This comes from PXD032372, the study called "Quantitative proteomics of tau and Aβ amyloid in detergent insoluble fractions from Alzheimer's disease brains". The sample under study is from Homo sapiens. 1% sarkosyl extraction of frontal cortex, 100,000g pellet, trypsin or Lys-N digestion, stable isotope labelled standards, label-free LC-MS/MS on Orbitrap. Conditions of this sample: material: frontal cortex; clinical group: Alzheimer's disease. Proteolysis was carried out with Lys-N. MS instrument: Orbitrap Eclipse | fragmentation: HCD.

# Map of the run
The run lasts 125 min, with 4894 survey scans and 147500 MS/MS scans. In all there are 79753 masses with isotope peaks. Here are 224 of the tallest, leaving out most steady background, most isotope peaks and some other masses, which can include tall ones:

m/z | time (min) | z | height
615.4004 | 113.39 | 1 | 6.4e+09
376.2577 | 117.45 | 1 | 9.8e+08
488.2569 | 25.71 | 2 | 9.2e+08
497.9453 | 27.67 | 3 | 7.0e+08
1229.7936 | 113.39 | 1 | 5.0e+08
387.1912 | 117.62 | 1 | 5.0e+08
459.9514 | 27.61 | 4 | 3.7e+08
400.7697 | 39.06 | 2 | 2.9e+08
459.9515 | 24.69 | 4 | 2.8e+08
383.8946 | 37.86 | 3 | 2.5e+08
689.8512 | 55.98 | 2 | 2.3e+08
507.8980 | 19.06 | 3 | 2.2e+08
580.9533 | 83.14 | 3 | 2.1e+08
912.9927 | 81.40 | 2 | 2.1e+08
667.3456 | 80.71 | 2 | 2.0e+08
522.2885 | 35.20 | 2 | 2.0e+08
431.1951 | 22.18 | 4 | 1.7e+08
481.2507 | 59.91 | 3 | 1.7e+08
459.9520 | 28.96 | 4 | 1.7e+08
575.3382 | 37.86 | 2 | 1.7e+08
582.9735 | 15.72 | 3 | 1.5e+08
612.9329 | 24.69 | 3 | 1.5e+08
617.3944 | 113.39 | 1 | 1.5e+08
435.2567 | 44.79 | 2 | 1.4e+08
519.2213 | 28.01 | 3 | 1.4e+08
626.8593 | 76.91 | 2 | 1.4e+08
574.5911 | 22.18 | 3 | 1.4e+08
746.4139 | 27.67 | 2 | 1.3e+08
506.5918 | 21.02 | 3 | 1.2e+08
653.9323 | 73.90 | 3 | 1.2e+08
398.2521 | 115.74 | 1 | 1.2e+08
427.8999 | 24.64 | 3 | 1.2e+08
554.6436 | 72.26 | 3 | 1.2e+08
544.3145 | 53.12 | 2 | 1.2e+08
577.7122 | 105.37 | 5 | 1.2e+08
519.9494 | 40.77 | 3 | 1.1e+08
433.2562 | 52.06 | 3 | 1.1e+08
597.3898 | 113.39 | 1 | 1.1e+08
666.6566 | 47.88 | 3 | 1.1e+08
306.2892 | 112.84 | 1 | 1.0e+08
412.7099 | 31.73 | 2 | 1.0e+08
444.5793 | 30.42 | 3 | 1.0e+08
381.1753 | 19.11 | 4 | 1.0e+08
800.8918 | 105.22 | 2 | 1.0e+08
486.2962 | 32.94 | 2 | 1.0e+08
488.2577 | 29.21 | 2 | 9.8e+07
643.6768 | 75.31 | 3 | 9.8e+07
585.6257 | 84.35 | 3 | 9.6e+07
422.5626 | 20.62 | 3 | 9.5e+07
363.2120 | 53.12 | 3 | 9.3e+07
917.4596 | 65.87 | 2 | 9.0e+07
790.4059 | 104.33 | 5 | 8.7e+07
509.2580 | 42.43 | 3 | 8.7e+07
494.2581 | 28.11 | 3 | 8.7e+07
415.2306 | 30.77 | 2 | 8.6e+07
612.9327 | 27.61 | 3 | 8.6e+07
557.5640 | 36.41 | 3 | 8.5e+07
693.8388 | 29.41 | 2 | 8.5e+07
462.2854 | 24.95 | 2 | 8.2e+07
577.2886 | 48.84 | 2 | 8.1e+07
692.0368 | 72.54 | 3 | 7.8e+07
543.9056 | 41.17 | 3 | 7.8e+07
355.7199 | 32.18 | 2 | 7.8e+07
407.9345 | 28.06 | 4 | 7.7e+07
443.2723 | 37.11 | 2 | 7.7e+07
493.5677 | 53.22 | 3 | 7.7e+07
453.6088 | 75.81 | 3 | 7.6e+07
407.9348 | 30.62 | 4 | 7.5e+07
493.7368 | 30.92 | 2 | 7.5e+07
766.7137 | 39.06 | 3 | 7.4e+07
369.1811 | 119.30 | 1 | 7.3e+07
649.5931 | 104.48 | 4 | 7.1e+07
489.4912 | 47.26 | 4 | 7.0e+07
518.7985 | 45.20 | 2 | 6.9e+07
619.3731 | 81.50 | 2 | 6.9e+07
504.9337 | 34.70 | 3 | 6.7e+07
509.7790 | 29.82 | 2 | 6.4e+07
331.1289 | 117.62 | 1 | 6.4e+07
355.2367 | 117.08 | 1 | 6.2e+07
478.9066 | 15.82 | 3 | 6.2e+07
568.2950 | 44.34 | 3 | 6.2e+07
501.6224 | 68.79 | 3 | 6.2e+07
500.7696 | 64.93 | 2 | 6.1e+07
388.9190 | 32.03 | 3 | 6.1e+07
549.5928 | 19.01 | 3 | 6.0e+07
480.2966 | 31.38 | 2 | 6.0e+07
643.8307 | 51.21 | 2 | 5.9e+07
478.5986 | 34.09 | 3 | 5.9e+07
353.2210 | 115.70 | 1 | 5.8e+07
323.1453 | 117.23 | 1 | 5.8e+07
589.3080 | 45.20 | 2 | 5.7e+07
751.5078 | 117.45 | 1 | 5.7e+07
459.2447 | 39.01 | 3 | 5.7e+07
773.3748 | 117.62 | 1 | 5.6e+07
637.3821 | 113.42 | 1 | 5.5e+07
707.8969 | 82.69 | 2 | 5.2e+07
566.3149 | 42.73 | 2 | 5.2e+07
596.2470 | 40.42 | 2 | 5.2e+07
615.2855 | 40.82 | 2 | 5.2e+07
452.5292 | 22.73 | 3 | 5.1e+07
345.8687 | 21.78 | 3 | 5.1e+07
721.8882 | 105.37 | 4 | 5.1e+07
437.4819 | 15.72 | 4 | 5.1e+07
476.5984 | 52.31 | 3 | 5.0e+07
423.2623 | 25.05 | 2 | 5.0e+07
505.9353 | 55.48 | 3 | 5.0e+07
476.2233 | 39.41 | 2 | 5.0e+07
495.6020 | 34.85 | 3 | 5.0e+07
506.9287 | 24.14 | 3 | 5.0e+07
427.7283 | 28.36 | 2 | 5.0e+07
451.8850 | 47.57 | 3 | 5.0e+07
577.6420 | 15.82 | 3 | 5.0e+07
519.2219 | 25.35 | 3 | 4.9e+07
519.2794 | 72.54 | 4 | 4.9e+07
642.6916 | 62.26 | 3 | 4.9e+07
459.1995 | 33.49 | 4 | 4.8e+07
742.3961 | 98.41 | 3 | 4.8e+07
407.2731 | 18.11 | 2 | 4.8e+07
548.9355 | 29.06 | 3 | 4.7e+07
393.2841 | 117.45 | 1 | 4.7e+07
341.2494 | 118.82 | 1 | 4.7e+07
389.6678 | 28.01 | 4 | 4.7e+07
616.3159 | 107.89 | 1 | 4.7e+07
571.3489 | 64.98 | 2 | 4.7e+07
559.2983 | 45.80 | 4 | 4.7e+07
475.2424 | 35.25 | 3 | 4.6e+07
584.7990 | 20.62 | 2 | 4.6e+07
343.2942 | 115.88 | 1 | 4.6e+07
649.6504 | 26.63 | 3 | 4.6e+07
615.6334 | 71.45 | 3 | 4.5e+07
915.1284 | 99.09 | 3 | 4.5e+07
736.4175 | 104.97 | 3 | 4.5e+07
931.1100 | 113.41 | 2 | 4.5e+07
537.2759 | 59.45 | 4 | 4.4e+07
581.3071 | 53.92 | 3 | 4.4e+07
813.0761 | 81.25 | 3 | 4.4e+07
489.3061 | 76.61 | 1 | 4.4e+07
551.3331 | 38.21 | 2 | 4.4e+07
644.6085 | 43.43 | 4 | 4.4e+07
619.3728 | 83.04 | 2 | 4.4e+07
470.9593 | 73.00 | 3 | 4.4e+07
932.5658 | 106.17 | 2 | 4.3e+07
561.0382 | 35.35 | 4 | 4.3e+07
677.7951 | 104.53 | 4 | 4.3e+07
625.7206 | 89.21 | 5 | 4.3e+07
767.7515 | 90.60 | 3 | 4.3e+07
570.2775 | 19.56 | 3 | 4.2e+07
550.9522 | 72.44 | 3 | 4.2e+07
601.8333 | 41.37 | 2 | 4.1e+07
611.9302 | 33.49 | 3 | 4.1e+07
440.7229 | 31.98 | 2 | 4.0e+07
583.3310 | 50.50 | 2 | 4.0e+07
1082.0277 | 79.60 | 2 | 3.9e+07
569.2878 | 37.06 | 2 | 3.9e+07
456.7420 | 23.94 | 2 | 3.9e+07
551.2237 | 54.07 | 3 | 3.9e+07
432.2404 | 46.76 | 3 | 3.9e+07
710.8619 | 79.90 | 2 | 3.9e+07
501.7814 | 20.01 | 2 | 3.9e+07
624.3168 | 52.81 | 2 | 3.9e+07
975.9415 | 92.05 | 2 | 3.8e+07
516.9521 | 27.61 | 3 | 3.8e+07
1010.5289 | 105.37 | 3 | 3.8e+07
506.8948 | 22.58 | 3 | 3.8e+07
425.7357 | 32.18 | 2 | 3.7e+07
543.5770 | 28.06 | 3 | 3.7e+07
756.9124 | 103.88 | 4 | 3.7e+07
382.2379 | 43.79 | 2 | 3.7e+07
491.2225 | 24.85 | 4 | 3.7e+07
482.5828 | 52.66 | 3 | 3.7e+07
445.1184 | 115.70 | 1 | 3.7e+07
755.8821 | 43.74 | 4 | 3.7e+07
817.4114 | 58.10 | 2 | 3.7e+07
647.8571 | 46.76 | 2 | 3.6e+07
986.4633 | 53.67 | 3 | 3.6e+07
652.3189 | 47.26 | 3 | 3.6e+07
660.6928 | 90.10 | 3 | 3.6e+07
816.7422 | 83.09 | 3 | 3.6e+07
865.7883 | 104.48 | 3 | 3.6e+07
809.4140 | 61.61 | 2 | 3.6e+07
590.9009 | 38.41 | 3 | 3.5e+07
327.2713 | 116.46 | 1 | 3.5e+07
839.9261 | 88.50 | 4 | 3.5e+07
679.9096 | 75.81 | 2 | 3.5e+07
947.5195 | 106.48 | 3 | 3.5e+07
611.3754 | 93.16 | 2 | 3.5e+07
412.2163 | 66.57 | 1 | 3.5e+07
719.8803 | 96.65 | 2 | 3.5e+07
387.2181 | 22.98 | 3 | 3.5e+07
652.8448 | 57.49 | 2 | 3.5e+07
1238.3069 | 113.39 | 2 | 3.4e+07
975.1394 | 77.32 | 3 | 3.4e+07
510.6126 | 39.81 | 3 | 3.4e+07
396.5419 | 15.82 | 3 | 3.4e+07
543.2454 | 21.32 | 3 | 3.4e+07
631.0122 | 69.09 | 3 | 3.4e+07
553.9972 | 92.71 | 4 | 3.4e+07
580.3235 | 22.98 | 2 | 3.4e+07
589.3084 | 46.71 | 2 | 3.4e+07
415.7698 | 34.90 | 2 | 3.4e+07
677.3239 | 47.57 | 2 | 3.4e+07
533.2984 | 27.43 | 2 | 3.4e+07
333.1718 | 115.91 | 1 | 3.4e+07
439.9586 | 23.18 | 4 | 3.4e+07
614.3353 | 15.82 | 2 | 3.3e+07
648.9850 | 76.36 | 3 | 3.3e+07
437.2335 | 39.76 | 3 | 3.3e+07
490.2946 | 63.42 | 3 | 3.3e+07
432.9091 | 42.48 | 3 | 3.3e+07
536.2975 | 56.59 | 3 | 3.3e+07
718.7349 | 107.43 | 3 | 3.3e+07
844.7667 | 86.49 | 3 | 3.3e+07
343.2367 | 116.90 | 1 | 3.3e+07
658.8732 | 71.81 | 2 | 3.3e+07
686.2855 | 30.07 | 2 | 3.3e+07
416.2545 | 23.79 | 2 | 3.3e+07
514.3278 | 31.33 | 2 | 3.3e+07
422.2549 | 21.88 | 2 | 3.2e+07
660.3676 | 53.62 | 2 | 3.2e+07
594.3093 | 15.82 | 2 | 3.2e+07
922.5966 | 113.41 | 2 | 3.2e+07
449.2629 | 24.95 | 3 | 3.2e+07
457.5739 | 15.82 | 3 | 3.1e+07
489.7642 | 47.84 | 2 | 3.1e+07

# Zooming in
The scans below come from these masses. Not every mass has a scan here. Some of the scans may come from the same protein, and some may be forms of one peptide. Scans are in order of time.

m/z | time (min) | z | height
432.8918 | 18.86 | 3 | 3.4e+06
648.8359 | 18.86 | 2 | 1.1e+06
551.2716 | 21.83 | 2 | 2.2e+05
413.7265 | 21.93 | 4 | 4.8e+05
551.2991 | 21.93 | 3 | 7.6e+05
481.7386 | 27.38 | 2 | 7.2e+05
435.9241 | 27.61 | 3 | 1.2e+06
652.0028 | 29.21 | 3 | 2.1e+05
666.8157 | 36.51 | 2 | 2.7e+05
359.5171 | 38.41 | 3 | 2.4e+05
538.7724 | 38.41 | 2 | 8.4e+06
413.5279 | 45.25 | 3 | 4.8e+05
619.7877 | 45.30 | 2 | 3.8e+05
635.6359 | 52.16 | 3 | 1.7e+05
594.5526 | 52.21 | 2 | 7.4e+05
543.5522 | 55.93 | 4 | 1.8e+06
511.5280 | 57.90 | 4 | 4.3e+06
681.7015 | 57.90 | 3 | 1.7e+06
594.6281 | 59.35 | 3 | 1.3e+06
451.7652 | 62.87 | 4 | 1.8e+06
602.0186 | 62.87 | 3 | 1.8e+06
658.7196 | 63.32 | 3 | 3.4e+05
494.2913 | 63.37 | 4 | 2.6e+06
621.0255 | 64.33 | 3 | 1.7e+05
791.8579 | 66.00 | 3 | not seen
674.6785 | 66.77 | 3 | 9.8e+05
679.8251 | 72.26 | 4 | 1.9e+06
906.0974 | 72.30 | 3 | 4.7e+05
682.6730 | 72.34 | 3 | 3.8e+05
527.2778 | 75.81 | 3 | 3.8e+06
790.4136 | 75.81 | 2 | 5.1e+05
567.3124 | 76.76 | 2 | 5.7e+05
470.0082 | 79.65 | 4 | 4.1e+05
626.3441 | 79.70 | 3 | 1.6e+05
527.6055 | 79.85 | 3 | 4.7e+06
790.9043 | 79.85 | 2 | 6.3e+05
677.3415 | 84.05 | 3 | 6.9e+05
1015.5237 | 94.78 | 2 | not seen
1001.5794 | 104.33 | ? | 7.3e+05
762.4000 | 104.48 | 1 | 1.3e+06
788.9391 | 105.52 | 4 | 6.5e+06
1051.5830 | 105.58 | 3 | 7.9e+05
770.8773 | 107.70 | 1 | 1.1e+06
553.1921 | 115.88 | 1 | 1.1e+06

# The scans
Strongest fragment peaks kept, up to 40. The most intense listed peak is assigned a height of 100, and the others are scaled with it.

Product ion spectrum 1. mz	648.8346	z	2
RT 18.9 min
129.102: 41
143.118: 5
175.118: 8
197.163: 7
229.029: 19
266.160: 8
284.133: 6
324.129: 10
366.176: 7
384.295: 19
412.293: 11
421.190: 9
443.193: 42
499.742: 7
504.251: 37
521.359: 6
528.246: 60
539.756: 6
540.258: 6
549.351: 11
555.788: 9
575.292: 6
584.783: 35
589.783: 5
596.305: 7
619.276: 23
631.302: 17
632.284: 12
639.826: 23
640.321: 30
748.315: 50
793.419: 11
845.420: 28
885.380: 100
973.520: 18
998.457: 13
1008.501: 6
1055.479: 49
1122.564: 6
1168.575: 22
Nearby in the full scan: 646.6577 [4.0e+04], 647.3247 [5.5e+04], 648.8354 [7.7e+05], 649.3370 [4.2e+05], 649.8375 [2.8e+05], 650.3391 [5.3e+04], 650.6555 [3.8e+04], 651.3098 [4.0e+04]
Annotated peaks:
ion	m/z
y1 +R	175.118
y4 +SQN	504.251
y5 +D	619.276
y6 +E	748.315
y7 +H	885.380
y7++	443.193
y8 +I	998.457
y8++	499.742
y9 +G	1055.479
y9++	528.246
y10 +L	1168.575
y10++	584.783
b4	412.293
b5 +H	549.351
b7 +ED	793.419
b9 +SQ	1008.501
b10 +N	1122.564
a4	384.295
parent-H2O++	639.826
parent-NH3++	640.321
Putative peptide: KLGIHEDSQNR (confidence 99%)
Source protein: Heat shock protein HSP 90-alpha (HSP90AA1, P07900)

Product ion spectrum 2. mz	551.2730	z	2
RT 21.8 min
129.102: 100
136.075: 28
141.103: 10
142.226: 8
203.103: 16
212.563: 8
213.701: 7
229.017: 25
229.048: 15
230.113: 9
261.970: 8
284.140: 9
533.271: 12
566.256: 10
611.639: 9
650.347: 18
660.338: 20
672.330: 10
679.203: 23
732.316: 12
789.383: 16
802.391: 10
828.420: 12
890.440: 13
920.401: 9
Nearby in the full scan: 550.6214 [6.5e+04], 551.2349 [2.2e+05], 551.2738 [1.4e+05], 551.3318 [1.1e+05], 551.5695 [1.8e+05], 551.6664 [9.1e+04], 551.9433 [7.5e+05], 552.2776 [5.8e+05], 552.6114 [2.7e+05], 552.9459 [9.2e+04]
Annotated peaks:
ion	m/z
y2 +PS	203.103
b8	828.420
Putative peptide: KTTESSPPAPS (confidence 60%)
Source protein: Cyclic nucleotide-gated channel alpha-4 (CNGA4, Q8IV77), if the peptide is right

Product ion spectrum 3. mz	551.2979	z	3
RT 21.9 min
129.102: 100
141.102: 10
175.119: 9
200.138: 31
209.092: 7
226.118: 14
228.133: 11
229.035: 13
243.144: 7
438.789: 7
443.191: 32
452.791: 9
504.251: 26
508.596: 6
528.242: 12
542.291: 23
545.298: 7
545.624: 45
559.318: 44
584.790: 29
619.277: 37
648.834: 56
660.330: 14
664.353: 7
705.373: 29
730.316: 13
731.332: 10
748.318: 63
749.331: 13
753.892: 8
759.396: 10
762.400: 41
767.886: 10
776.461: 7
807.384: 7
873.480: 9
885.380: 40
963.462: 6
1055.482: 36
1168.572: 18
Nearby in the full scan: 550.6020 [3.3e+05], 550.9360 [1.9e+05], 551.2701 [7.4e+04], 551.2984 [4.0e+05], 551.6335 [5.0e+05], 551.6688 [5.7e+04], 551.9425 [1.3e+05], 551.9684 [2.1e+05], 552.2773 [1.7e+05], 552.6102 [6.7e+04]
Against scan 1, the neutral mass is about 355.22 Da heavier. Shared peaks include that scan's y5, y6, y7, y7++, y9, y9++, y10 and y10++.
Annotated peaks:
ion	m/z
y1 +R	175.119
y4 +SQN	504.251
y5 +D	619.277
y6 +E	748.318
y7 +H	885.380
y7++	443.191
y9 +GI	1055.482
y9++	528.242
y10 +L	1168.572
y10++	584.790
y11++ +K	648.834
y12++ +I	705.373
y13++ +N	762.400
b2 +KN	243.144
b8++	452.791
y6-H2O	730.316
y13-NH3++	753.892
b2-NH3	226.118
parent-H2O+++	545.298
parent-NH3+++	545.624
int NI-CO	200.138
int NI	228.133
Putative peptide: KNIKLGIHEDSQNR (confidence 99%)
Source protein: Heat shock protein HSP 90-alpha (HSP90AA1, P07900)

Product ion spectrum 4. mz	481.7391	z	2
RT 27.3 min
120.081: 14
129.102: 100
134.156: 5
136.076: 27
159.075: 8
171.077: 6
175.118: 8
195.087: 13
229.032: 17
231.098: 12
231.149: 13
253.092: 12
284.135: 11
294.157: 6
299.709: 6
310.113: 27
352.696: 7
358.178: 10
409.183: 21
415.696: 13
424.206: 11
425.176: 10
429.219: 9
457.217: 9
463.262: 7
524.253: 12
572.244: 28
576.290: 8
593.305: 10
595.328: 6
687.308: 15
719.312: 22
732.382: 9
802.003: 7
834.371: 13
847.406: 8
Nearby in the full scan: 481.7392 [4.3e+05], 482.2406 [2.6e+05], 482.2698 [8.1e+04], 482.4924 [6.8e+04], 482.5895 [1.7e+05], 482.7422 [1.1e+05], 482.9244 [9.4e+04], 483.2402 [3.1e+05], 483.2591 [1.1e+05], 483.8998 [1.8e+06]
Annotated peaks:
ion	m/z
y2 +DP	231.098
y4 +GH	425.176
y5 +V	524.253
y6 +Y	687.308
y7 +F	834.371
b5	595.328
b6 +H	732.382
b7 +D	847.406
b7++	424.206
b6-NH3++	358.178
b7-NH3++	415.696
int VGH	294.157
int GHD	310.113
int VGHD	409.183
int YVGH	457.217
imm(F)	120.081
imm(Y)	136.076
Putative peptide: KFYVGHDP (confidence 99%)
Source protein: NADH dehydrogenase [ubiquinone] 1 alpha subcomplex subunit 6 (NDUFA6, P56556)

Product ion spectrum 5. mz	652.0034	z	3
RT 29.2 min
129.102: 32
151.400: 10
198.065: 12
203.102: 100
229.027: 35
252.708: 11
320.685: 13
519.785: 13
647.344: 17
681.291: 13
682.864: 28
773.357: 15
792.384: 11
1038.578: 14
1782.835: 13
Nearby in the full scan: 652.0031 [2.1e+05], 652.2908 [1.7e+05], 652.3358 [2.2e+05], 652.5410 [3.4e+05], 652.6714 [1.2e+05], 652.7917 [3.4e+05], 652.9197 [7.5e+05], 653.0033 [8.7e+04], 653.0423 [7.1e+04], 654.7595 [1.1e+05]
Annotated peaks:
ion	m/z
y2 +PS	203.102
y16++	792.384
b9++	519.785
b12++ +PSA	647.344
b13++ +A	682.864
Putative peptide: KELRNQTPAPSAAQTSAPS (confidence 90%)
Source protein: Disco-interacting protein 2 homolog B (DIP2B, Q9P265)

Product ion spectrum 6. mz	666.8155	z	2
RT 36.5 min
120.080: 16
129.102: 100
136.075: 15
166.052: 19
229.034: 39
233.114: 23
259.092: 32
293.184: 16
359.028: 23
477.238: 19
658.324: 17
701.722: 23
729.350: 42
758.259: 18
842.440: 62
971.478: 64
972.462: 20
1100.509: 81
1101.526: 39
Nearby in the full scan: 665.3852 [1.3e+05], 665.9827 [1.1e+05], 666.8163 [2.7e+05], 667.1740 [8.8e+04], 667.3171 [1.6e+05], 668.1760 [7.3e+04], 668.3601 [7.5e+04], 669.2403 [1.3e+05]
Annotated peaks:
ion	m/z
y2 +VD	233.114
b9	729.350
b10 +I	842.440
b11 +E	971.478
b12 +E	1100.509
b11-H2O++	477.238
int EE	259.092
Putative peptide: KGGSGSGPTIEEVD (confidence 90%)
Source protein: Heat shock 70 kDa protein 1A (HSPA1A, P0DMV8)

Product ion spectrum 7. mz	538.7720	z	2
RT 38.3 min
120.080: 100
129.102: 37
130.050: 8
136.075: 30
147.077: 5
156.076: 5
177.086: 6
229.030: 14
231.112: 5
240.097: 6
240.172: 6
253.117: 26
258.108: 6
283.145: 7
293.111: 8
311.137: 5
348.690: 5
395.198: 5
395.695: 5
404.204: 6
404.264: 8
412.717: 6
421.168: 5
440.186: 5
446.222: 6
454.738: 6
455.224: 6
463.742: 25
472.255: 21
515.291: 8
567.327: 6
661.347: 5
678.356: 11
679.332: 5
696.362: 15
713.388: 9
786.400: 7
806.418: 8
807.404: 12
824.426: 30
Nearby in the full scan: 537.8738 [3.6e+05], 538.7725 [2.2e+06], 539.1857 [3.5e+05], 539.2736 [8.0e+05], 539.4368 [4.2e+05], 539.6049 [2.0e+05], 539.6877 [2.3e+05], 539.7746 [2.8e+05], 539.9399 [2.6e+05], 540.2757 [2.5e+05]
Annotated peaks:
ion	m/z
y2 +FS	253.117
b3 +KKF	404.264
b4 +Y	567.327
b5 +E	696.362
b5++	348.690
b6 +Q	824.426
b6++	412.717
b2-NH3	240.172
b5-H2O	678.356
b6-H2O	806.418
b6-NH3	807.404
b6-NH3++	404.204
int EQ-H2O	240.097
int EQ	258.108
int FY-CO	283.145
int YE	293.111
int FY	311.137
int YEQ	421.168
imm(F)	120.080
imm(Y)	136.075
Putative peptide: KKFYEQFS (confidence 98%)
Source protein: Heat shock protein HSP 90-alpha (HSP90AA1, P07900)

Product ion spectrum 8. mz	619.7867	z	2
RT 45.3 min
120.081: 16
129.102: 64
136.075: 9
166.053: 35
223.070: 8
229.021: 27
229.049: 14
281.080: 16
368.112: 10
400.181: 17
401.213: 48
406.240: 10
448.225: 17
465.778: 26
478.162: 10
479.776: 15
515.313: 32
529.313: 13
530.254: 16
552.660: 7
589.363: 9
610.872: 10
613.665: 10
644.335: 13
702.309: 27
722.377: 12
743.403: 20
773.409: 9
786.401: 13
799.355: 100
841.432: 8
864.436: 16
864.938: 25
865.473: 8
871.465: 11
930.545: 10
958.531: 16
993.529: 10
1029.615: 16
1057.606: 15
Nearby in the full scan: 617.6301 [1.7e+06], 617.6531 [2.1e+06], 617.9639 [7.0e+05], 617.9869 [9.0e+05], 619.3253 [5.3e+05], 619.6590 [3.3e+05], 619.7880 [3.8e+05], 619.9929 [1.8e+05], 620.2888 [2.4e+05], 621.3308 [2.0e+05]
Annotated peaks:
ion	m/z
y1 +M(ox)	166.053
y2 +D	281.080
y3 +S	368.112
b4	448.225
b6 +PV	644.335
b7 +V	743.403
b8 +Q	871.465
y4-H2O	478.162
imm(F)	120.081
Putative peptide: KFGDPVVQSDM(ox) (confidence 99%)
Source protein: Heat shock 70 kDa protein 1A (HSPA1A, P0DMV8)

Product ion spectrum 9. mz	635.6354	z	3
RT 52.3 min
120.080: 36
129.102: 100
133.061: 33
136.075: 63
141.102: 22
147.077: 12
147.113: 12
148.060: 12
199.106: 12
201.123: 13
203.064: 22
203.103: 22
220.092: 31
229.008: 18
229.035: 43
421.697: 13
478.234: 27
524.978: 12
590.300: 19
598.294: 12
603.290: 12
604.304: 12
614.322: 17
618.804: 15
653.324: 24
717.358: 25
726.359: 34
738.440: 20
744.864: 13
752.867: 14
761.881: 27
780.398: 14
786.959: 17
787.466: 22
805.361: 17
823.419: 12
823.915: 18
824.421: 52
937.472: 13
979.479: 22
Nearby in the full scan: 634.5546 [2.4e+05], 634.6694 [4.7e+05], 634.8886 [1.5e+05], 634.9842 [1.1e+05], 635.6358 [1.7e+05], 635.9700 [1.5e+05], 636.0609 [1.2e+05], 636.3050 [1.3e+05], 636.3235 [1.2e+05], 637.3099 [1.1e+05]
Annotated peaks:
ion	m/z
y1 +N	133.061
y2 +S	220.092
b5	614.322
b8 +IHD	979.479
b10++ +SL	590.300
b11++ +G	618.804
b13++ +SQ	726.359
b14++ +A	761.881
y2-NH3	203.064
b12-H2O++	653.324
b13-H2O++	717.358
b14-H2O++	752.867
imm(Y)	136.075
Putative peptide: KEQLDIHDSLGSQAYSN (confidence 99%)
Source protein: Dystonin (DST, Q03001)

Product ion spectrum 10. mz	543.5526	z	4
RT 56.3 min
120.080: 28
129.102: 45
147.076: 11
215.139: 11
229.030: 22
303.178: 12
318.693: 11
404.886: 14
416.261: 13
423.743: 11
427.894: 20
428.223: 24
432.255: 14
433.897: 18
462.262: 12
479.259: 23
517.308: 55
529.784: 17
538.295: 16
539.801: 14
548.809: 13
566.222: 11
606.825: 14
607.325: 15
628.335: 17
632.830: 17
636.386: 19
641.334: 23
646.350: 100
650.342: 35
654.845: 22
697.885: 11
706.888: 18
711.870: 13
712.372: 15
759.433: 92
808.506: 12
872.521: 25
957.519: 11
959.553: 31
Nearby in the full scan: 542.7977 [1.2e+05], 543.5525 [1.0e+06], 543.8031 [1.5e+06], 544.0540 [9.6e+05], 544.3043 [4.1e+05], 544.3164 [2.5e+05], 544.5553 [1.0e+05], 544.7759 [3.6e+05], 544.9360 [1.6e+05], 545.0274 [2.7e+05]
Annotated peaks:
ion	m/z
y1 +Q	147.076
y2 +R	303.178
y3 +L	416.261
y4 +T	517.308
y5 +E	646.350
y6 +I	759.433
y7 +I	872.521
y8 +S	959.553
y9++ +H	548.809
y11++ +PD	654.845
y12++ +N	711.870
b2++ +KK	129.102
b5 +HLE	636.386
b5++	318.693
b7++ +IN	432.255
b9++ +PD	538.295
b10++ +H	606.825
b10+++	404.886
b11++ +S	650.342
b11+++	433.897
b12++ +I	706.888
y5-H2O	628.335
y9-H2O++	539.801
b7-NH3++	423.743
b9-NH3++	529.784
b11-H2O++	641.334
b12-H2O++	697.885
int TL	215.139
b10++ 13C	607.325
y12++ 13C	712.372
Putative peptide: KKHLEINPDHSIIETLRQ (confidence 99%)
Source protein: Heat shock protein HSP 90-alpha (HSP90AA1, P07900)

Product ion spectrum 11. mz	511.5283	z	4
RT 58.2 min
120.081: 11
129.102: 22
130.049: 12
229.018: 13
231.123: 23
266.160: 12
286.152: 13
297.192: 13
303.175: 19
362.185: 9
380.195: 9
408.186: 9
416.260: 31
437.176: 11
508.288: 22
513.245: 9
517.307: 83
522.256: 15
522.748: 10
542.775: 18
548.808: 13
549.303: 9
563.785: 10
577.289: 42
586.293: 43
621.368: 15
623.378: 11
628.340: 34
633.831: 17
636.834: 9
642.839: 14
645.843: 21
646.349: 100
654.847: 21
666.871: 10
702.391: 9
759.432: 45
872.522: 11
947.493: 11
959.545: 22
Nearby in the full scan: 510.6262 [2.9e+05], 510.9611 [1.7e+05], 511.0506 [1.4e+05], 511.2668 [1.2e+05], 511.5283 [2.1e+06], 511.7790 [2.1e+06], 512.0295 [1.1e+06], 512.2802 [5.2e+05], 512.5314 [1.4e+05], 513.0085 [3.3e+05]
Against scan 10, the neutral mass is about 128.10 Da lighter. Recurring here: that scan's y3, y4, y5, y6, y7, y8, y9++ and y11++. Shifted by that mass, divided by the ion's charge: that scan's b5 to 508.288 (b4 here), b10++ to 542.775 (b9++ here), b10+++ to 362.185 (b9+++ here), b11++ to 586.293 (b10++ here), b12++ to 642.839 (b11++ here).
Annotated peaks:
ion	m/z
y2 +RQ	303.175
y3 +L	416.260
y4 +T	517.307
y5 +E	646.349
y6 +I	759.432
y7 +I	872.522
y8 +S	959.545
y9++ +H	548.808
y11++ +PD	654.847
b2 +KH	266.160
b4 +LE	508.288
b5 +I	621.368
b8 +NPD	947.493
b9++ +H	542.775
b9+++	362.185
b10++ +S	586.293
b11++ +I	642.839
y1-NH3	130.049
y2-NH3	286.152
y5-H2O	628.340
y11-H2O++	645.843
b10-H2O++	577.289
b11-H2O++	633.831
int PDHS	437.176
Putative peptide: KHLEINPDHSIIETLRQ (confidence 99%)
Source protein: Heat shock protein HSP 90-alpha (HSP90AA1, P07900)

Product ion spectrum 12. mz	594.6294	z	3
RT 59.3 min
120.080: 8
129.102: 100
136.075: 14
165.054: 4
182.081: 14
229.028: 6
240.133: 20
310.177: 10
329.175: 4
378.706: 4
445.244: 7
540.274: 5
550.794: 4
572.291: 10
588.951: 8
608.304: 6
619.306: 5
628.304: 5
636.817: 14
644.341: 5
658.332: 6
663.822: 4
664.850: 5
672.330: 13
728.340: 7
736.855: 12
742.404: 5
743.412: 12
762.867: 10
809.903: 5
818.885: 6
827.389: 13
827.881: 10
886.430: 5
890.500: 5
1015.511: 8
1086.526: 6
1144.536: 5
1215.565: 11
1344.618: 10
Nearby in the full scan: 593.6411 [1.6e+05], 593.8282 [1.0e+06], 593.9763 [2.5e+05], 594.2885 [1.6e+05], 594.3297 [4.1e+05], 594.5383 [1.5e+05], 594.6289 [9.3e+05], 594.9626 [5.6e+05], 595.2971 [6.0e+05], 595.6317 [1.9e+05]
Annotated peaks:
ion	m/z
y1 +Y	182.081
y2 +K	310.177
y12++	762.867
y13++ +E	827.389
b8	1015.511
b9++ +Q	572.291
b10++ +E	636.817
b11++ +A	672.330
b12++ +E	736.855
y13-NH3++	818.885
b2-H2O	240.133
b10-NH3++	628.304
b11-NH3++	663.822
b12-NH3++	728.340
parent-NH3+++	588.951
imm(Y)	136.075
Putative peptide: KEEIERMVQEAEKY (confidence 99%)
Source protein: Heat shock 70 kDa protein 1A (HSPA1A, P0DMV8)

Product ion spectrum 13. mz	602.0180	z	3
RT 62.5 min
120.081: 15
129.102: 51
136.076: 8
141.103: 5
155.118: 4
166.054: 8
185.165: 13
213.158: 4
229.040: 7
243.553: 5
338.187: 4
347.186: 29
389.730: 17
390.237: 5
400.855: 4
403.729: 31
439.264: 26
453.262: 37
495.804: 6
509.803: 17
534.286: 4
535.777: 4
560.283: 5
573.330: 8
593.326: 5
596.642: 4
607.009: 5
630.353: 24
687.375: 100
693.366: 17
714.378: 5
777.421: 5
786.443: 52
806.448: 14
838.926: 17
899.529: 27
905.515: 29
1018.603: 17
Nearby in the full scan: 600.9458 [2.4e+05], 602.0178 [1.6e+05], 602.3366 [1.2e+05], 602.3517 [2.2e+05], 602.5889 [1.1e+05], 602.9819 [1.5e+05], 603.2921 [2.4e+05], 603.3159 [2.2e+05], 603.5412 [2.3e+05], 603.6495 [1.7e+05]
Annotated peaks:
ion	m/z
y5	573.330
y6 +G	630.353
y7 +G	687.375
y8 +V	786.443
y9 +L	899.529
b6	693.366
b6++	347.186
b7 +L	806.448
b7++	403.729
b8 +V	905.515
b8++	453.262
b9 +L	1018.603
b9++	509.803
int LV-CO	185.165
int LV	213.158
Putative peptide: KAQIHDLVLVGGSTRIP (confidence 90%)
Source protein: Heat shock 70 kDa protein 1A (HSPA1A, P0DMV8)

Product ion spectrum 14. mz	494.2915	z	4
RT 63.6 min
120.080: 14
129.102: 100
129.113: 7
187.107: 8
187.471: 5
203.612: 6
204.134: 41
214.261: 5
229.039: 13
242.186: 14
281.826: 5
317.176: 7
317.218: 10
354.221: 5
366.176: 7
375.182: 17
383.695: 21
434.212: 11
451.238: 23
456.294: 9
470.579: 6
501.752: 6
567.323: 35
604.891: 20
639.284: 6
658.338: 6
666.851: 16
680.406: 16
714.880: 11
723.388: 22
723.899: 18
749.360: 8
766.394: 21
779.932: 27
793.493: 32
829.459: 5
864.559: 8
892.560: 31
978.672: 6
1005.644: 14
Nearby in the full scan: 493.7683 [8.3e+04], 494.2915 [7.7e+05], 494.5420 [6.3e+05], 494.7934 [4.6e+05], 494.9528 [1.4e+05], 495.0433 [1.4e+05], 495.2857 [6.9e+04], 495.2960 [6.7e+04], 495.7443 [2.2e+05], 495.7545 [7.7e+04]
Annotated peaks:
ion	m/z
y2 +KG	204.134
y3 +I	317.218
y11++	604.891
b4	451.238
b7 +VTD	766.394
b7++	383.695
b12++	666.851
b13++ +L	723.388
b14++ +L	779.932
b15++ +V	829.459
y2-NH3	187.107
b4-NH3	434.212
b6-H2O++	317.176
b7-NH3	749.360
b7-NH3++	375.182
b9-NH3++	501.752
b12-NH3++	658.338
b13-NH3++	714.880
int IK	242.186
int PRVVD	567.323
int PRVVDL	680.406
imm(R)	129.113
Putative peptide: KNAHVTDPRVVDLLVIKG (confidence 90%)
Source protein: NADH dehydrogenase [ubiquinone] 1 alpha subcomplex subunit 6 (NDUFA6, P56556)

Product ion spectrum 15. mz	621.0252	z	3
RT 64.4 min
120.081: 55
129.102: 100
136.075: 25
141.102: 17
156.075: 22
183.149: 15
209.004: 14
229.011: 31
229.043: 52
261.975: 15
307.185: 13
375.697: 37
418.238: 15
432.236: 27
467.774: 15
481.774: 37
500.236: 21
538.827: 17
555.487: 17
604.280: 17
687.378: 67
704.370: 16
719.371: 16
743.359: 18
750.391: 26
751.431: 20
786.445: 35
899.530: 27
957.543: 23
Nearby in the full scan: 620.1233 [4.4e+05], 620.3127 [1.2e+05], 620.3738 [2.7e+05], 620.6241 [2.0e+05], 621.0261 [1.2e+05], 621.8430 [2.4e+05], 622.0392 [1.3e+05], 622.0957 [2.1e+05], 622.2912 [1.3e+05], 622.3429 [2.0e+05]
Annotated peaks:
ion	m/z
y7	687.378
y8 +V	786.445
y9 +L	899.530
b6	750.391
b6++	375.697
b7++ +L	432.236
b8++ +V	481.774
Putative peptide: KAQIH(cam)DLVLVGGSTRIP (confidence 25%) or KAQIHD(cam)LVLVGGSTRIP (confidence 10%)
The site of the modification is ambiguous.
Source protein: Heat shock 70 kDa protein 1A (HSPA1A, P0DMV8), if the peptide is right

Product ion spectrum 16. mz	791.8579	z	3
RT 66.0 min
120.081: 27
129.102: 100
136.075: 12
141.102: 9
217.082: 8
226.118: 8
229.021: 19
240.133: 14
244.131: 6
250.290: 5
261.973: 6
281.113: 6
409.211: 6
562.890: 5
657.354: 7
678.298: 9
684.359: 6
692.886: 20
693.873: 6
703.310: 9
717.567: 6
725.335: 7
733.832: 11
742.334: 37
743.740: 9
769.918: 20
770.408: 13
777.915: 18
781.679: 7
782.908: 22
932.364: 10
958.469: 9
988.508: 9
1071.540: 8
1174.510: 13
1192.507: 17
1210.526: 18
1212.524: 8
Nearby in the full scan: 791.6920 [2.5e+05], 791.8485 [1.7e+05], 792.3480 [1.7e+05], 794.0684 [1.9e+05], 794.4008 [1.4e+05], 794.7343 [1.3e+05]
Annotated peaks: no ion series assigned
Putative peptide: unassigned

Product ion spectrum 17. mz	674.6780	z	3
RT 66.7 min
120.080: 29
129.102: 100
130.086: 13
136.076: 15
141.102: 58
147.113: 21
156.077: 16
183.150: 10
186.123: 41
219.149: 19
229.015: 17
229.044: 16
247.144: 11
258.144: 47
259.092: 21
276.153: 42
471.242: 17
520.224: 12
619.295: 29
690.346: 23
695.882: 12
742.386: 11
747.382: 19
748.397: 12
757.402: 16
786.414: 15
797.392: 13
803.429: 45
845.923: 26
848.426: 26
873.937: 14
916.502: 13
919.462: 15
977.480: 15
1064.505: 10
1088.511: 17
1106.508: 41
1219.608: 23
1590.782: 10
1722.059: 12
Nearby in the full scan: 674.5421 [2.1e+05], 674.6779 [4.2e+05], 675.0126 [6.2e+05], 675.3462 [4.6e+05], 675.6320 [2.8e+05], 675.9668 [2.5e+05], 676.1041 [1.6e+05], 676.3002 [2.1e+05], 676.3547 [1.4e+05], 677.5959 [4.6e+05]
Annotated peaks:
ion	m/z
y1 +K	147.113
y2 +E	276.153
y7	747.382
y8 +T	848.426
y9 +E	977.480
b15++	873.937
y1-H2O	129.102
y1-NH3	130.086
y2-H2O	258.144
imm(Y)	136.076
Putative peptide: M(ox)KELKVHYETALAESEK (confidence 90%)
Source protein: Dystonin (DST, Q03001)

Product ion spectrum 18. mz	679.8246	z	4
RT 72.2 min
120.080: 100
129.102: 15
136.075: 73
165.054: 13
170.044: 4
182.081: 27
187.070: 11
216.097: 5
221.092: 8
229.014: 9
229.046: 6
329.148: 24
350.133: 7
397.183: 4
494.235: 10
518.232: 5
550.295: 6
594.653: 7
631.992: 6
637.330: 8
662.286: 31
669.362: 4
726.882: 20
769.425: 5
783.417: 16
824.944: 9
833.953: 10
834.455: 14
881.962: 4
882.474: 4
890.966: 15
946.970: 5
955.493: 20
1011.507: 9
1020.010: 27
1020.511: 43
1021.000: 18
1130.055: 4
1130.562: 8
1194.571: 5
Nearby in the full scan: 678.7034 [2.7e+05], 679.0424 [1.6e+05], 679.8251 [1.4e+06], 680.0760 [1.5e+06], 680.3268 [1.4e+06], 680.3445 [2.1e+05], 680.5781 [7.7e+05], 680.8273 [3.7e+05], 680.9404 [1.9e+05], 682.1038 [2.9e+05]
Annotated peaks:
ion	m/z
y1 +Y	182.081
y2 +F	329.148
b11++	669.362
b12++ +D	726.882
b13++ +I	783.417
b14++ +T	833.953
b15++ +N	890.966
b16++ +E	955.493
b16+++	637.330
b17++ +E	1020.010
b19++ +YG	1130.055
b20++ +E	1194.571
b14-H2O++	824.944
b15-H2O++	881.962
b16-NH3++	946.970
b17-NH3++	1011.507
int GE	187.070
int TN	216.097
int YG	221.092
int EYG	350.133
imm(F)	120.080
imm(Y)	136.075
b14++ 13C	834.455
b17++ 13C	1020.511
b19++ 13C	1130.562
Putative peptide: KTKPIWTRNPDDITNEEYGEFY (confidence 90%)
Source protein: Heat shock protein HSP 90-alpha (HSP90AA1, P07900)

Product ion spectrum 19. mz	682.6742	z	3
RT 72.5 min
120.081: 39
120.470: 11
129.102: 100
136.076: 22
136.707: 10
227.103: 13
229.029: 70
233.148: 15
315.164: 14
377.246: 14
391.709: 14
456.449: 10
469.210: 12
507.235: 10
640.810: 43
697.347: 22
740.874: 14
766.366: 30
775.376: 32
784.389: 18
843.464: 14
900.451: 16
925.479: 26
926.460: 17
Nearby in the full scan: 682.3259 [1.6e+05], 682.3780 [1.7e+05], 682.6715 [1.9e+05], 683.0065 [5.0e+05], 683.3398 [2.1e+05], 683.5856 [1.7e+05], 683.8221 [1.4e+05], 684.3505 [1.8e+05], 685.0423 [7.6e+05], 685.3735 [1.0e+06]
Annotated peaks:
ion	m/z
y2 +LT	233.148
b3 +KGE	315.164
b8	925.479
b11++ +PEE	640.810
b12++ +I	697.347
b13++ +S	740.874
b14++ +S	784.389
b14-H2O++	775.376
int PE	227.103
imm(F)	120.081
imm(Y)	136.076
Putative peptide: KGETKAFYPEEISSM(ox)VLT (confidence 90%)
Source protein: Heat shock 70 kDa protein 1A (HSPA1A, P0DMV8)

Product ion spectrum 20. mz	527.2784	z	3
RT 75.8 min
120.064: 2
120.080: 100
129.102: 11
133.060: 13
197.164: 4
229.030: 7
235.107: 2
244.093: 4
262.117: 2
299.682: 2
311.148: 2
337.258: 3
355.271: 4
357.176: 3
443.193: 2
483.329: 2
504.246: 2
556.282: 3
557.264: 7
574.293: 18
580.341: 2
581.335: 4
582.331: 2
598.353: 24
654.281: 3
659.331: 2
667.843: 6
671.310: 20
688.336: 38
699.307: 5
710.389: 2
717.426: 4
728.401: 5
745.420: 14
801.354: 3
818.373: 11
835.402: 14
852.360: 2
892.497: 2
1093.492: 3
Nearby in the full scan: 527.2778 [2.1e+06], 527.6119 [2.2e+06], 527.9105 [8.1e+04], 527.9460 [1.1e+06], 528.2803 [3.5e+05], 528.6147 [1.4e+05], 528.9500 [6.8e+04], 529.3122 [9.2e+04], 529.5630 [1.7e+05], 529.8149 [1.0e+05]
Annotated peaks:
ion	m/z
y1 +N	133.060
y5	574.293
y6 +N	688.336
y7 +F	835.402
b3 +KLL	355.271
b4 +Q	483.329
b5 +D	598.353
b5++	299.682
b6 +F	745.420
b7 +F	892.497
b11++	667.843
y5-H2O	556.282
y5-NH3	557.264
y6-NH3	671.310
y7-NH3	818.373
b3-H2O	337.258
b5-H2O	580.341
b5-NH3	581.335
b6-NH3	728.401
b11-NH3++	659.331
a6	717.426
int QD	244.093
int FN	262.117
int LQD	357.176
int LQDF	504.246
imm(F)	120.080
Putative peptide: KLLQDFFNGRDLN (confidence 99%)
Source protein: Heat shock 70 kDa protein 1A (HSPA1A, P0DMV8)

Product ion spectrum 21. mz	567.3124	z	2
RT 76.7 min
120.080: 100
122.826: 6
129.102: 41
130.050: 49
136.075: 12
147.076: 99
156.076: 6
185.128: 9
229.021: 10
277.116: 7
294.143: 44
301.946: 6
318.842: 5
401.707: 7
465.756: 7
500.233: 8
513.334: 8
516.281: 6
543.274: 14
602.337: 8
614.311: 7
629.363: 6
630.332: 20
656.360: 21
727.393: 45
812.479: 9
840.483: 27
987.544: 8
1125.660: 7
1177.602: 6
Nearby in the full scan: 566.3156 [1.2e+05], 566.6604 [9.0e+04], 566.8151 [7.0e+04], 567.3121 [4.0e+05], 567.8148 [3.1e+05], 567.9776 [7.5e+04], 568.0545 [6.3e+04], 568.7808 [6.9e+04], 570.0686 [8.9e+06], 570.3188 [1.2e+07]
Annotated peaks:
ion	m/z
y1 +Q	147.076
y2 +F	294.143
b5	543.274
b6 +I	656.360
b7 +A	727.393
b8 +L	840.483
b9 +F	987.544
y1-NH3	130.050
y2-NH3	277.116
a8	812.479
int AI	185.128
imm(F)	120.080
Putative peptide: KVDEAIALFQ (confidence 99%)
Source protein: Valine--tRNA ligase (VARS1, P26640)

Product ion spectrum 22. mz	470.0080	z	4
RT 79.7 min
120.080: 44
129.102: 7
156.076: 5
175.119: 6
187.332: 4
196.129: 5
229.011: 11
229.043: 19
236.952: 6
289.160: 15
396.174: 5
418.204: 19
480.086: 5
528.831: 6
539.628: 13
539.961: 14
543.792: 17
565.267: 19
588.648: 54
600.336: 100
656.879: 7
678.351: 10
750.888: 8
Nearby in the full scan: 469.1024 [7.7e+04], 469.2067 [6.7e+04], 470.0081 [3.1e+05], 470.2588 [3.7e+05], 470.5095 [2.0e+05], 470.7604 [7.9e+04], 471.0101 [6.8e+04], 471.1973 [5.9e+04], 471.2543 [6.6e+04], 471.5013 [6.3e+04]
Annotated peaks:
ion	m/z
y1 +R	175.119
y2 +N	289.160
y3 +E	418.204
y4 +F	565.267
y5 +L	678.351
y13+++	539.628
y14+++ +F	588.648
b10++	600.336
b11++ +L	656.879
y12-NH3++	750.888
imm(F)	120.080
y13+++ 13C	539.961
Putative peptide: LFVPRRAPFDLFENR (confidence 99%)
Source protein: Heat shock protein HSP 90-alpha (HSP90AA1, P07900)

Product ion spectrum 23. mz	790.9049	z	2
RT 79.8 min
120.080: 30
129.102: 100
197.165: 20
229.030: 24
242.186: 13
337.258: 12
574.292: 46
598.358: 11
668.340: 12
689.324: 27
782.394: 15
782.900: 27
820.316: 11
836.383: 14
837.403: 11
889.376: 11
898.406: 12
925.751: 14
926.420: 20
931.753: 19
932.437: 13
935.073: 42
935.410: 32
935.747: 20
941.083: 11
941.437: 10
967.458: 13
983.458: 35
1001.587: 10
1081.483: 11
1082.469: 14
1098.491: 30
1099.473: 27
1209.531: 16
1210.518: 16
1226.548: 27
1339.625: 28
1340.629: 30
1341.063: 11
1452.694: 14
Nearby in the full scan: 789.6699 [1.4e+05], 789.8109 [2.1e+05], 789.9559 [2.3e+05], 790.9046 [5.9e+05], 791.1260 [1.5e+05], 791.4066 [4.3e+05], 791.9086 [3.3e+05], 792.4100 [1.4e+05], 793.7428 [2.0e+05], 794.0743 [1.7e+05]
Compared with scan 20, this peptide measures about 0.98 Da heavier. Shared peaks include scan 20's b5 and y5. Moved by the same mass, divided by the ion's charge: that scan's b11++ to 668.340, y6 to 689.324, y7 to 836.383.
Annotated peaks:
ion	m/z
y5	574.292
y6 +N(deam)	689.324
y7 +F	836.383
y8 +F	983.458
y9 +D	1098.491
y10 +Q	1226.548
y11 +L	1339.625
y12 +L	1452.694
b2 +KL	242.186
b5 +LQD	598.358
b11++	668.340
y10-NH3	1209.531
b3-H2O	337.258
parent-NH3++	782.394
imm(F)	120.080
parent-NH3++ 13C	782.900
y11 13C	1340.629
Putative peptide: KLLQDFFN(deam)GRDLN (confidence 99%)
Source protein: Heat shock 70 kDa protein 1A (HSPA1A, P0DMV8)

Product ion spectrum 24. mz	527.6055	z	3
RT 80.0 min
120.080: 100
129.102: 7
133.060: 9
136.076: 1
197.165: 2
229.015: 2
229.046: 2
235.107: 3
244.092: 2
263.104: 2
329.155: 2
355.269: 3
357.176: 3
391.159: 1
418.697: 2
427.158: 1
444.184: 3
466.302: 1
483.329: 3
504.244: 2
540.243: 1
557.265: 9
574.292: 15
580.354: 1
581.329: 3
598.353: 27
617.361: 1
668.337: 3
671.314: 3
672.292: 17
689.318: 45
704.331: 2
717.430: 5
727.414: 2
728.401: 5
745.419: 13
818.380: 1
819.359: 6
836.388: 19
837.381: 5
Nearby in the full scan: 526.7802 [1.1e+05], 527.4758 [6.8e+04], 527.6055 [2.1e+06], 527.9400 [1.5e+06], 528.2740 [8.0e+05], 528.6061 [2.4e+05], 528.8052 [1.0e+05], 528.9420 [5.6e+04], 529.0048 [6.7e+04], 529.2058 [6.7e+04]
Same neutral mass as scan 23, in a different charge state and at about the same time. Shared peaks include scan 23's b5, b11++, y5, y6 and y7.
Annotated peaks:
ion	m/z
y1 +N	133.060
y5	574.292
y6 +N(deam)	689.318
y7 +F	836.388
y7++	418.697
b3 +KLL	355.269
b4 +Q	483.329
b5 +D	598.353
b6 +F	745.419
b11++	668.337
y5-NH3	557.265
y6-H2O	671.314
y6-NH3	672.292
y7-H2O	818.380
y7-NH3	819.359
b4-NH3	466.302
b5-NH3	581.329
b6-H2O	727.414
b6-NH3	728.401
a6	717.430
int DF-CO	235.107
int QD	244.092
int DF	263.104
int N(deam)GR	329.155
int LQD	357.176
int QDF	391.159
int N(deam)GRD	444.184
int LQDF	504.244
imm(F)	120.080
Putative peptide: KLLQDFFN(deam)GRDLN (confidence 99%)
Source protein: Heat shock 70 kDa protein 1A (HSPA1A, P0DMV8)

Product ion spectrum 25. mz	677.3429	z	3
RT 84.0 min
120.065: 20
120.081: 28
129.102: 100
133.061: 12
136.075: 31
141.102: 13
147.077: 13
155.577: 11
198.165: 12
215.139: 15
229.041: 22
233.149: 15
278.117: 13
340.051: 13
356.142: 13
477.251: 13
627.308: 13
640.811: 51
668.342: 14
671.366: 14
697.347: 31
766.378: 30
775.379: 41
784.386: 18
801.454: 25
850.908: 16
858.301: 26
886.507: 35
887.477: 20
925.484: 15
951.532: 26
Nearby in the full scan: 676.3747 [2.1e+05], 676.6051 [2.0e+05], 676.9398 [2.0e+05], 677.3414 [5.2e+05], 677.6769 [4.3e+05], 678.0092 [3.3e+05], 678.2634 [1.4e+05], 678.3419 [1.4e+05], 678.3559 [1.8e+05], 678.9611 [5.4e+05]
Relative to scan 19, the neutral mass is about 15.99 Da lighter. Shared peaks include that scan's b8, b11++, b12++, b14++ and y2.
Annotated peaks:
ion	m/z
y1 +T	120.065
y2 +L	233.149
b8	925.484
b11++ +PEE	640.811
b12++ +I	697.347
b14++ +SS	784.386
y2-H2O	215.139
b14-H2O++	775.379
int PEE	356.142
imm(F)	120.081
imm(Y)	136.075
Putative peptide: KGETKAFYPEEISSMVLT (confidence 90%)
Source protein: Heat shock 70 kDa protein 1A (HSPA1A, P0DMV8)

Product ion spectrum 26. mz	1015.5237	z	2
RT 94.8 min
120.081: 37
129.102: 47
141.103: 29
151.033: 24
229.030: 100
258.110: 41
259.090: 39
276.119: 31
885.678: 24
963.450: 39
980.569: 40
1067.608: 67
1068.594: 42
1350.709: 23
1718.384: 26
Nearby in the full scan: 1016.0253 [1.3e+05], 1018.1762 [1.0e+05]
Annotated peaks:
ion	m/z
y2 +QE	276.119
y9	963.450
b9	980.569
b10 +S	1067.608
b13 +PGE	1350.709
y2-H2O	258.110
y2-NH3	259.090
imm(F)	120.081
Putative peptide: KTGPQLLELSPGEGFSIQE (confidence 60%)
Source protein: Dystonin (DST, Q03001), if the peptide is right

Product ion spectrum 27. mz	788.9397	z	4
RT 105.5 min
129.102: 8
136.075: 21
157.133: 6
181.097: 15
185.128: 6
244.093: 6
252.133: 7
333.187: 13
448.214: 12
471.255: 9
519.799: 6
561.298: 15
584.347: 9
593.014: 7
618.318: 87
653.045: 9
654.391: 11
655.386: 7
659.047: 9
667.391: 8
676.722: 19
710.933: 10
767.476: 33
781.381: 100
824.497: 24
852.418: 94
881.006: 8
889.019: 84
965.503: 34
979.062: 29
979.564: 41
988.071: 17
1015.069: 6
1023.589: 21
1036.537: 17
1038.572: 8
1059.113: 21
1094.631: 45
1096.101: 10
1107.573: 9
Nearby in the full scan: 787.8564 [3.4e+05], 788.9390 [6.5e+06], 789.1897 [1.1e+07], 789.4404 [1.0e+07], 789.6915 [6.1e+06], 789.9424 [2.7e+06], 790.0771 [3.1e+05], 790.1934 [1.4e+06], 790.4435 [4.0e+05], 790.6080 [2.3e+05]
Annotated peaks:
ion	m/z
y3 +RTG	333.187
y4 +D	448.214
y5 +L	561.298
y6 +G	618.318
y7 +Y	781.381
y8 +A	852.418
y9 +I	965.503
y10 +A	1036.537
y11 +A	1107.573
b5	471.255
b11++	519.799
b13++ +LR	654.391
b14++ +I	710.933
b15++ +I	767.476
b16++ +N	824.497
b17++ +E	889.019
b17+++	593.014
b19++ +PT	988.071
b19+++	659.047
b20++ +A	1023.589
b21++ +A	1059.113
b22++ +A	1094.631
b19-H2O++	979.062
b19-NH3++	979.564
b20-NH3++	1015.069
int IA-CO	157.133
int IA	185.128
int NE	244.093
imm(Y)	136.075
Putative peptide: KDAGVIAGLNVLRIINEPTAAAIAYGLDRTG (confidence 99%)
Source protein: Heat shock 70 kDa protein 1A (HSPA1A, P0DMV8)

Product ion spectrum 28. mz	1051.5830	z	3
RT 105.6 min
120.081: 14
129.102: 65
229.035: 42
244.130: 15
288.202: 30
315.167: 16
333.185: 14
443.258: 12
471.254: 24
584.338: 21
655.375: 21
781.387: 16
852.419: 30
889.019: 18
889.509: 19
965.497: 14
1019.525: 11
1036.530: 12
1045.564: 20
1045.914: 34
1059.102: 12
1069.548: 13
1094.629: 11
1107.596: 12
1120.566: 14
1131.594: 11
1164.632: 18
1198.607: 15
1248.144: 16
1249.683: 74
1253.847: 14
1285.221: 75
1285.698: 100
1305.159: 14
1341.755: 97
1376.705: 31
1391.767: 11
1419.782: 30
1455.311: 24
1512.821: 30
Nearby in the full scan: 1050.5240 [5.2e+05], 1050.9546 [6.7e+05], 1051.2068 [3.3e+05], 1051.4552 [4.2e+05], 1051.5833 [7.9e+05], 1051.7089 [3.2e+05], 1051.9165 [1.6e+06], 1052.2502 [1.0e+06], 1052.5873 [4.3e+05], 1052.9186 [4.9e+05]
Same neutral mass as scan 27, in a different charge state and at about the same time. Shared peaks include scan 27's b21++, b22++, y3, y7, y8, y9, y10 and y11.
Annotated peaks:
ion	m/z
y3 +RTG	333.185
y7	781.387
y8 +A	852.419
y9 +I	965.497
y10 +A	1036.530
y11 +A	1107.596
y14 +PTA	1376.705
y22++	1164.632
y24++ +GL	1249.683
y25++ +A	1285.221
y26++ +I	1341.755
y28++ +GV	1419.782
y29++ +A	1455.311
y30++ +D	1512.821
b2 +KD	244.130
b3 +A	315.167
b5 +GV	471.254
b6 +I	584.338
b7 +A	655.375
b17++	889.019
b21++	1059.102
b22++ +A	1094.629
y10-NH3	1019.525
a5	443.258
parent-H2O+++	1045.564
parent-NH3+++	1045.914
Putative peptide: KDAGVIAGLNVLRIINEPTAAAIAYGLDRTG (confidence 90%)
Source protein: Heat shock 70 kDa protein 1A (HSPA1A, P0DMV8)

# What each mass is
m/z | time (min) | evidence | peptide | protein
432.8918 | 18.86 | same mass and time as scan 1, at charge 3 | KLGIHEDSQNR | HSP90AA1
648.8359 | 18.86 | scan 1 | KLGIHEDSQNR | HSP90AA1
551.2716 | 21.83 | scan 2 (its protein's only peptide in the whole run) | KTTESSPPAPS (uncertain) | CNGA4, if the peptide is right (rests on one peptide)
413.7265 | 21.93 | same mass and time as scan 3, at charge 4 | KNIKLGIHEDSQNR | HSP90AA1
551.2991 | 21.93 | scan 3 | KNIKLGIHEDSQNR | HSP90AA1
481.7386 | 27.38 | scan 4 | KFYVGHDP | NDUFA6
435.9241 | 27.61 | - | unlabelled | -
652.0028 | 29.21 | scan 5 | KELRNQTPAPSAAQTSAPS | DIP2B
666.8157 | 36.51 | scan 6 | KGGSGSGPTIEEVD | HSPA1A
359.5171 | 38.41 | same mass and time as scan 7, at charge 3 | KKFYEQFS | HSP90AA1
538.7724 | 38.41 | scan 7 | KKFYEQFS | HSP90AA1
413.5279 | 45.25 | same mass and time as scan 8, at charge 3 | KFGDPVVQSDM(ox) | HSPA1A
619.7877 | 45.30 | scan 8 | KFGDPVVQSDM(ox) | HSPA1A
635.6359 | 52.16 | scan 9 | KEQLDIHDSLGSQAYSN | DST
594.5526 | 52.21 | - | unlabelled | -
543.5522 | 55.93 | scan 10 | KKHLEINPDHSIIETLRQ | HSP90AA1
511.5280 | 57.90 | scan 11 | KHLEINPDHSIIETLRQ | HSP90AA1
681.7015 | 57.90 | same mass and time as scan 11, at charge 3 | KHLEINPDHSIIETLRQ | HSP90AA1
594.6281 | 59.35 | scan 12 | KEEIERMVQEAEKY | HSPA1A
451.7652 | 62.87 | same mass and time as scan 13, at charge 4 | KAQIHDLVLVGGSTRIP | HSPA1A
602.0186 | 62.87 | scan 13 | KAQIHDLVLVGGSTRIP | HSPA1A
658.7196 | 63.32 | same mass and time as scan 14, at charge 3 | KNAHVTDPRVVDLLVIKG | NDUFA6
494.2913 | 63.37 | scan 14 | KNAHVTDPRVVDLLVIKG | NDUFA6
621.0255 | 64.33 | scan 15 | KAQIH(cam)DLVLVGGSTRIP (only a guess) | HSPA1A, if the peptide is right
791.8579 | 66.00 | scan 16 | unlabelled | -
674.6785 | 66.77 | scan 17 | M(ox)KELKVHYETALAESEK | DST
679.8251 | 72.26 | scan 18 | KTKPIWTRNPDDITNEEYGEFY | HSP90AA1
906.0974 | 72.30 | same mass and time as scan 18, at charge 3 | KTKPIWTRNPDDITNEEYGEFY | HSP90AA1
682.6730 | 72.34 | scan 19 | KGETKAFYPEEISSM(ox)VLT | HSPA1A
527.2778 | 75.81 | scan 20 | KLLQDFFNGRDLN | HSPA1A
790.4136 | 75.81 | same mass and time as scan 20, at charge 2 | KLLQDFFNGRDLN | HSPA1A
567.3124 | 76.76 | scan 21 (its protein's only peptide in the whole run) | KVDEAIALFQ | VARS1 (rests on one peptide)
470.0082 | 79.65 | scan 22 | LFVPRRAPFDLFENR | HSP90AA1
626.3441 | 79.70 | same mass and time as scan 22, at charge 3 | LFVPRRAPFDLFENR | HSP90AA1
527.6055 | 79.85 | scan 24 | KLLQDFFN(deam)GRDLN | HSPA1A
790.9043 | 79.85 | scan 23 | KLLQDFFN(deam)GRDLN | HSPA1A
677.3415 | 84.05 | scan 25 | KGETKAFYPEEISSMVLT | HSPA1A
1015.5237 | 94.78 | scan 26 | KTGPQLLELSPGEGFSIQE (uncertain) | DST, if the peptide is right
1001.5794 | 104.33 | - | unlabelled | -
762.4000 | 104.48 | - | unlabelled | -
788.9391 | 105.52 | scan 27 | KDAGVIAGLNVLRIINEPTAAAIAYGLDRTG | HSPA1A
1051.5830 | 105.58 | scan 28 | KDAGVIAGLNVLRIINEPTAAAIAYGLDRTG | HSPA1A
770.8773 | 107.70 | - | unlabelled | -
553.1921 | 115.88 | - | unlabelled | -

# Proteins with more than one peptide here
- Scans 1, 3, 7, 10, 11, 18 and 22: 7 peptides of Heat shock protein HSP 90-alpha (HSP90AA1, P07900). These scans cover residues 292-313, 341-355, 435-456 and 631-648 of its 732 residues.
- Scans 4 and 14: 2 peptides of NADH dehydrogenase [ubiquinone] 1 alpha subcomplex subunit 6 (NDUFA6, P56556). These scans cover residues 69-86 and 121-128 of its 128 residues.
- Scans 6, 8, 12, 13, 19, 20, 23, 24, 25, 27 and 28: 7 peptides of Heat shock 70 kDa protein 1A (HSPA1A, P0DMV8). These scans cover residues 77-87, 108-125, 159-189, 328-344, 348-360, 512-525 and 628-641 of its 641 residues. Scan 15 may belong here too.
- Scans 9 and 17: 2 peptides of Dystonin (DST, Q03001). These scans cover residues 3897-3913 and 5082-5098 of its 7570 residues. Scan 26 may belong here too.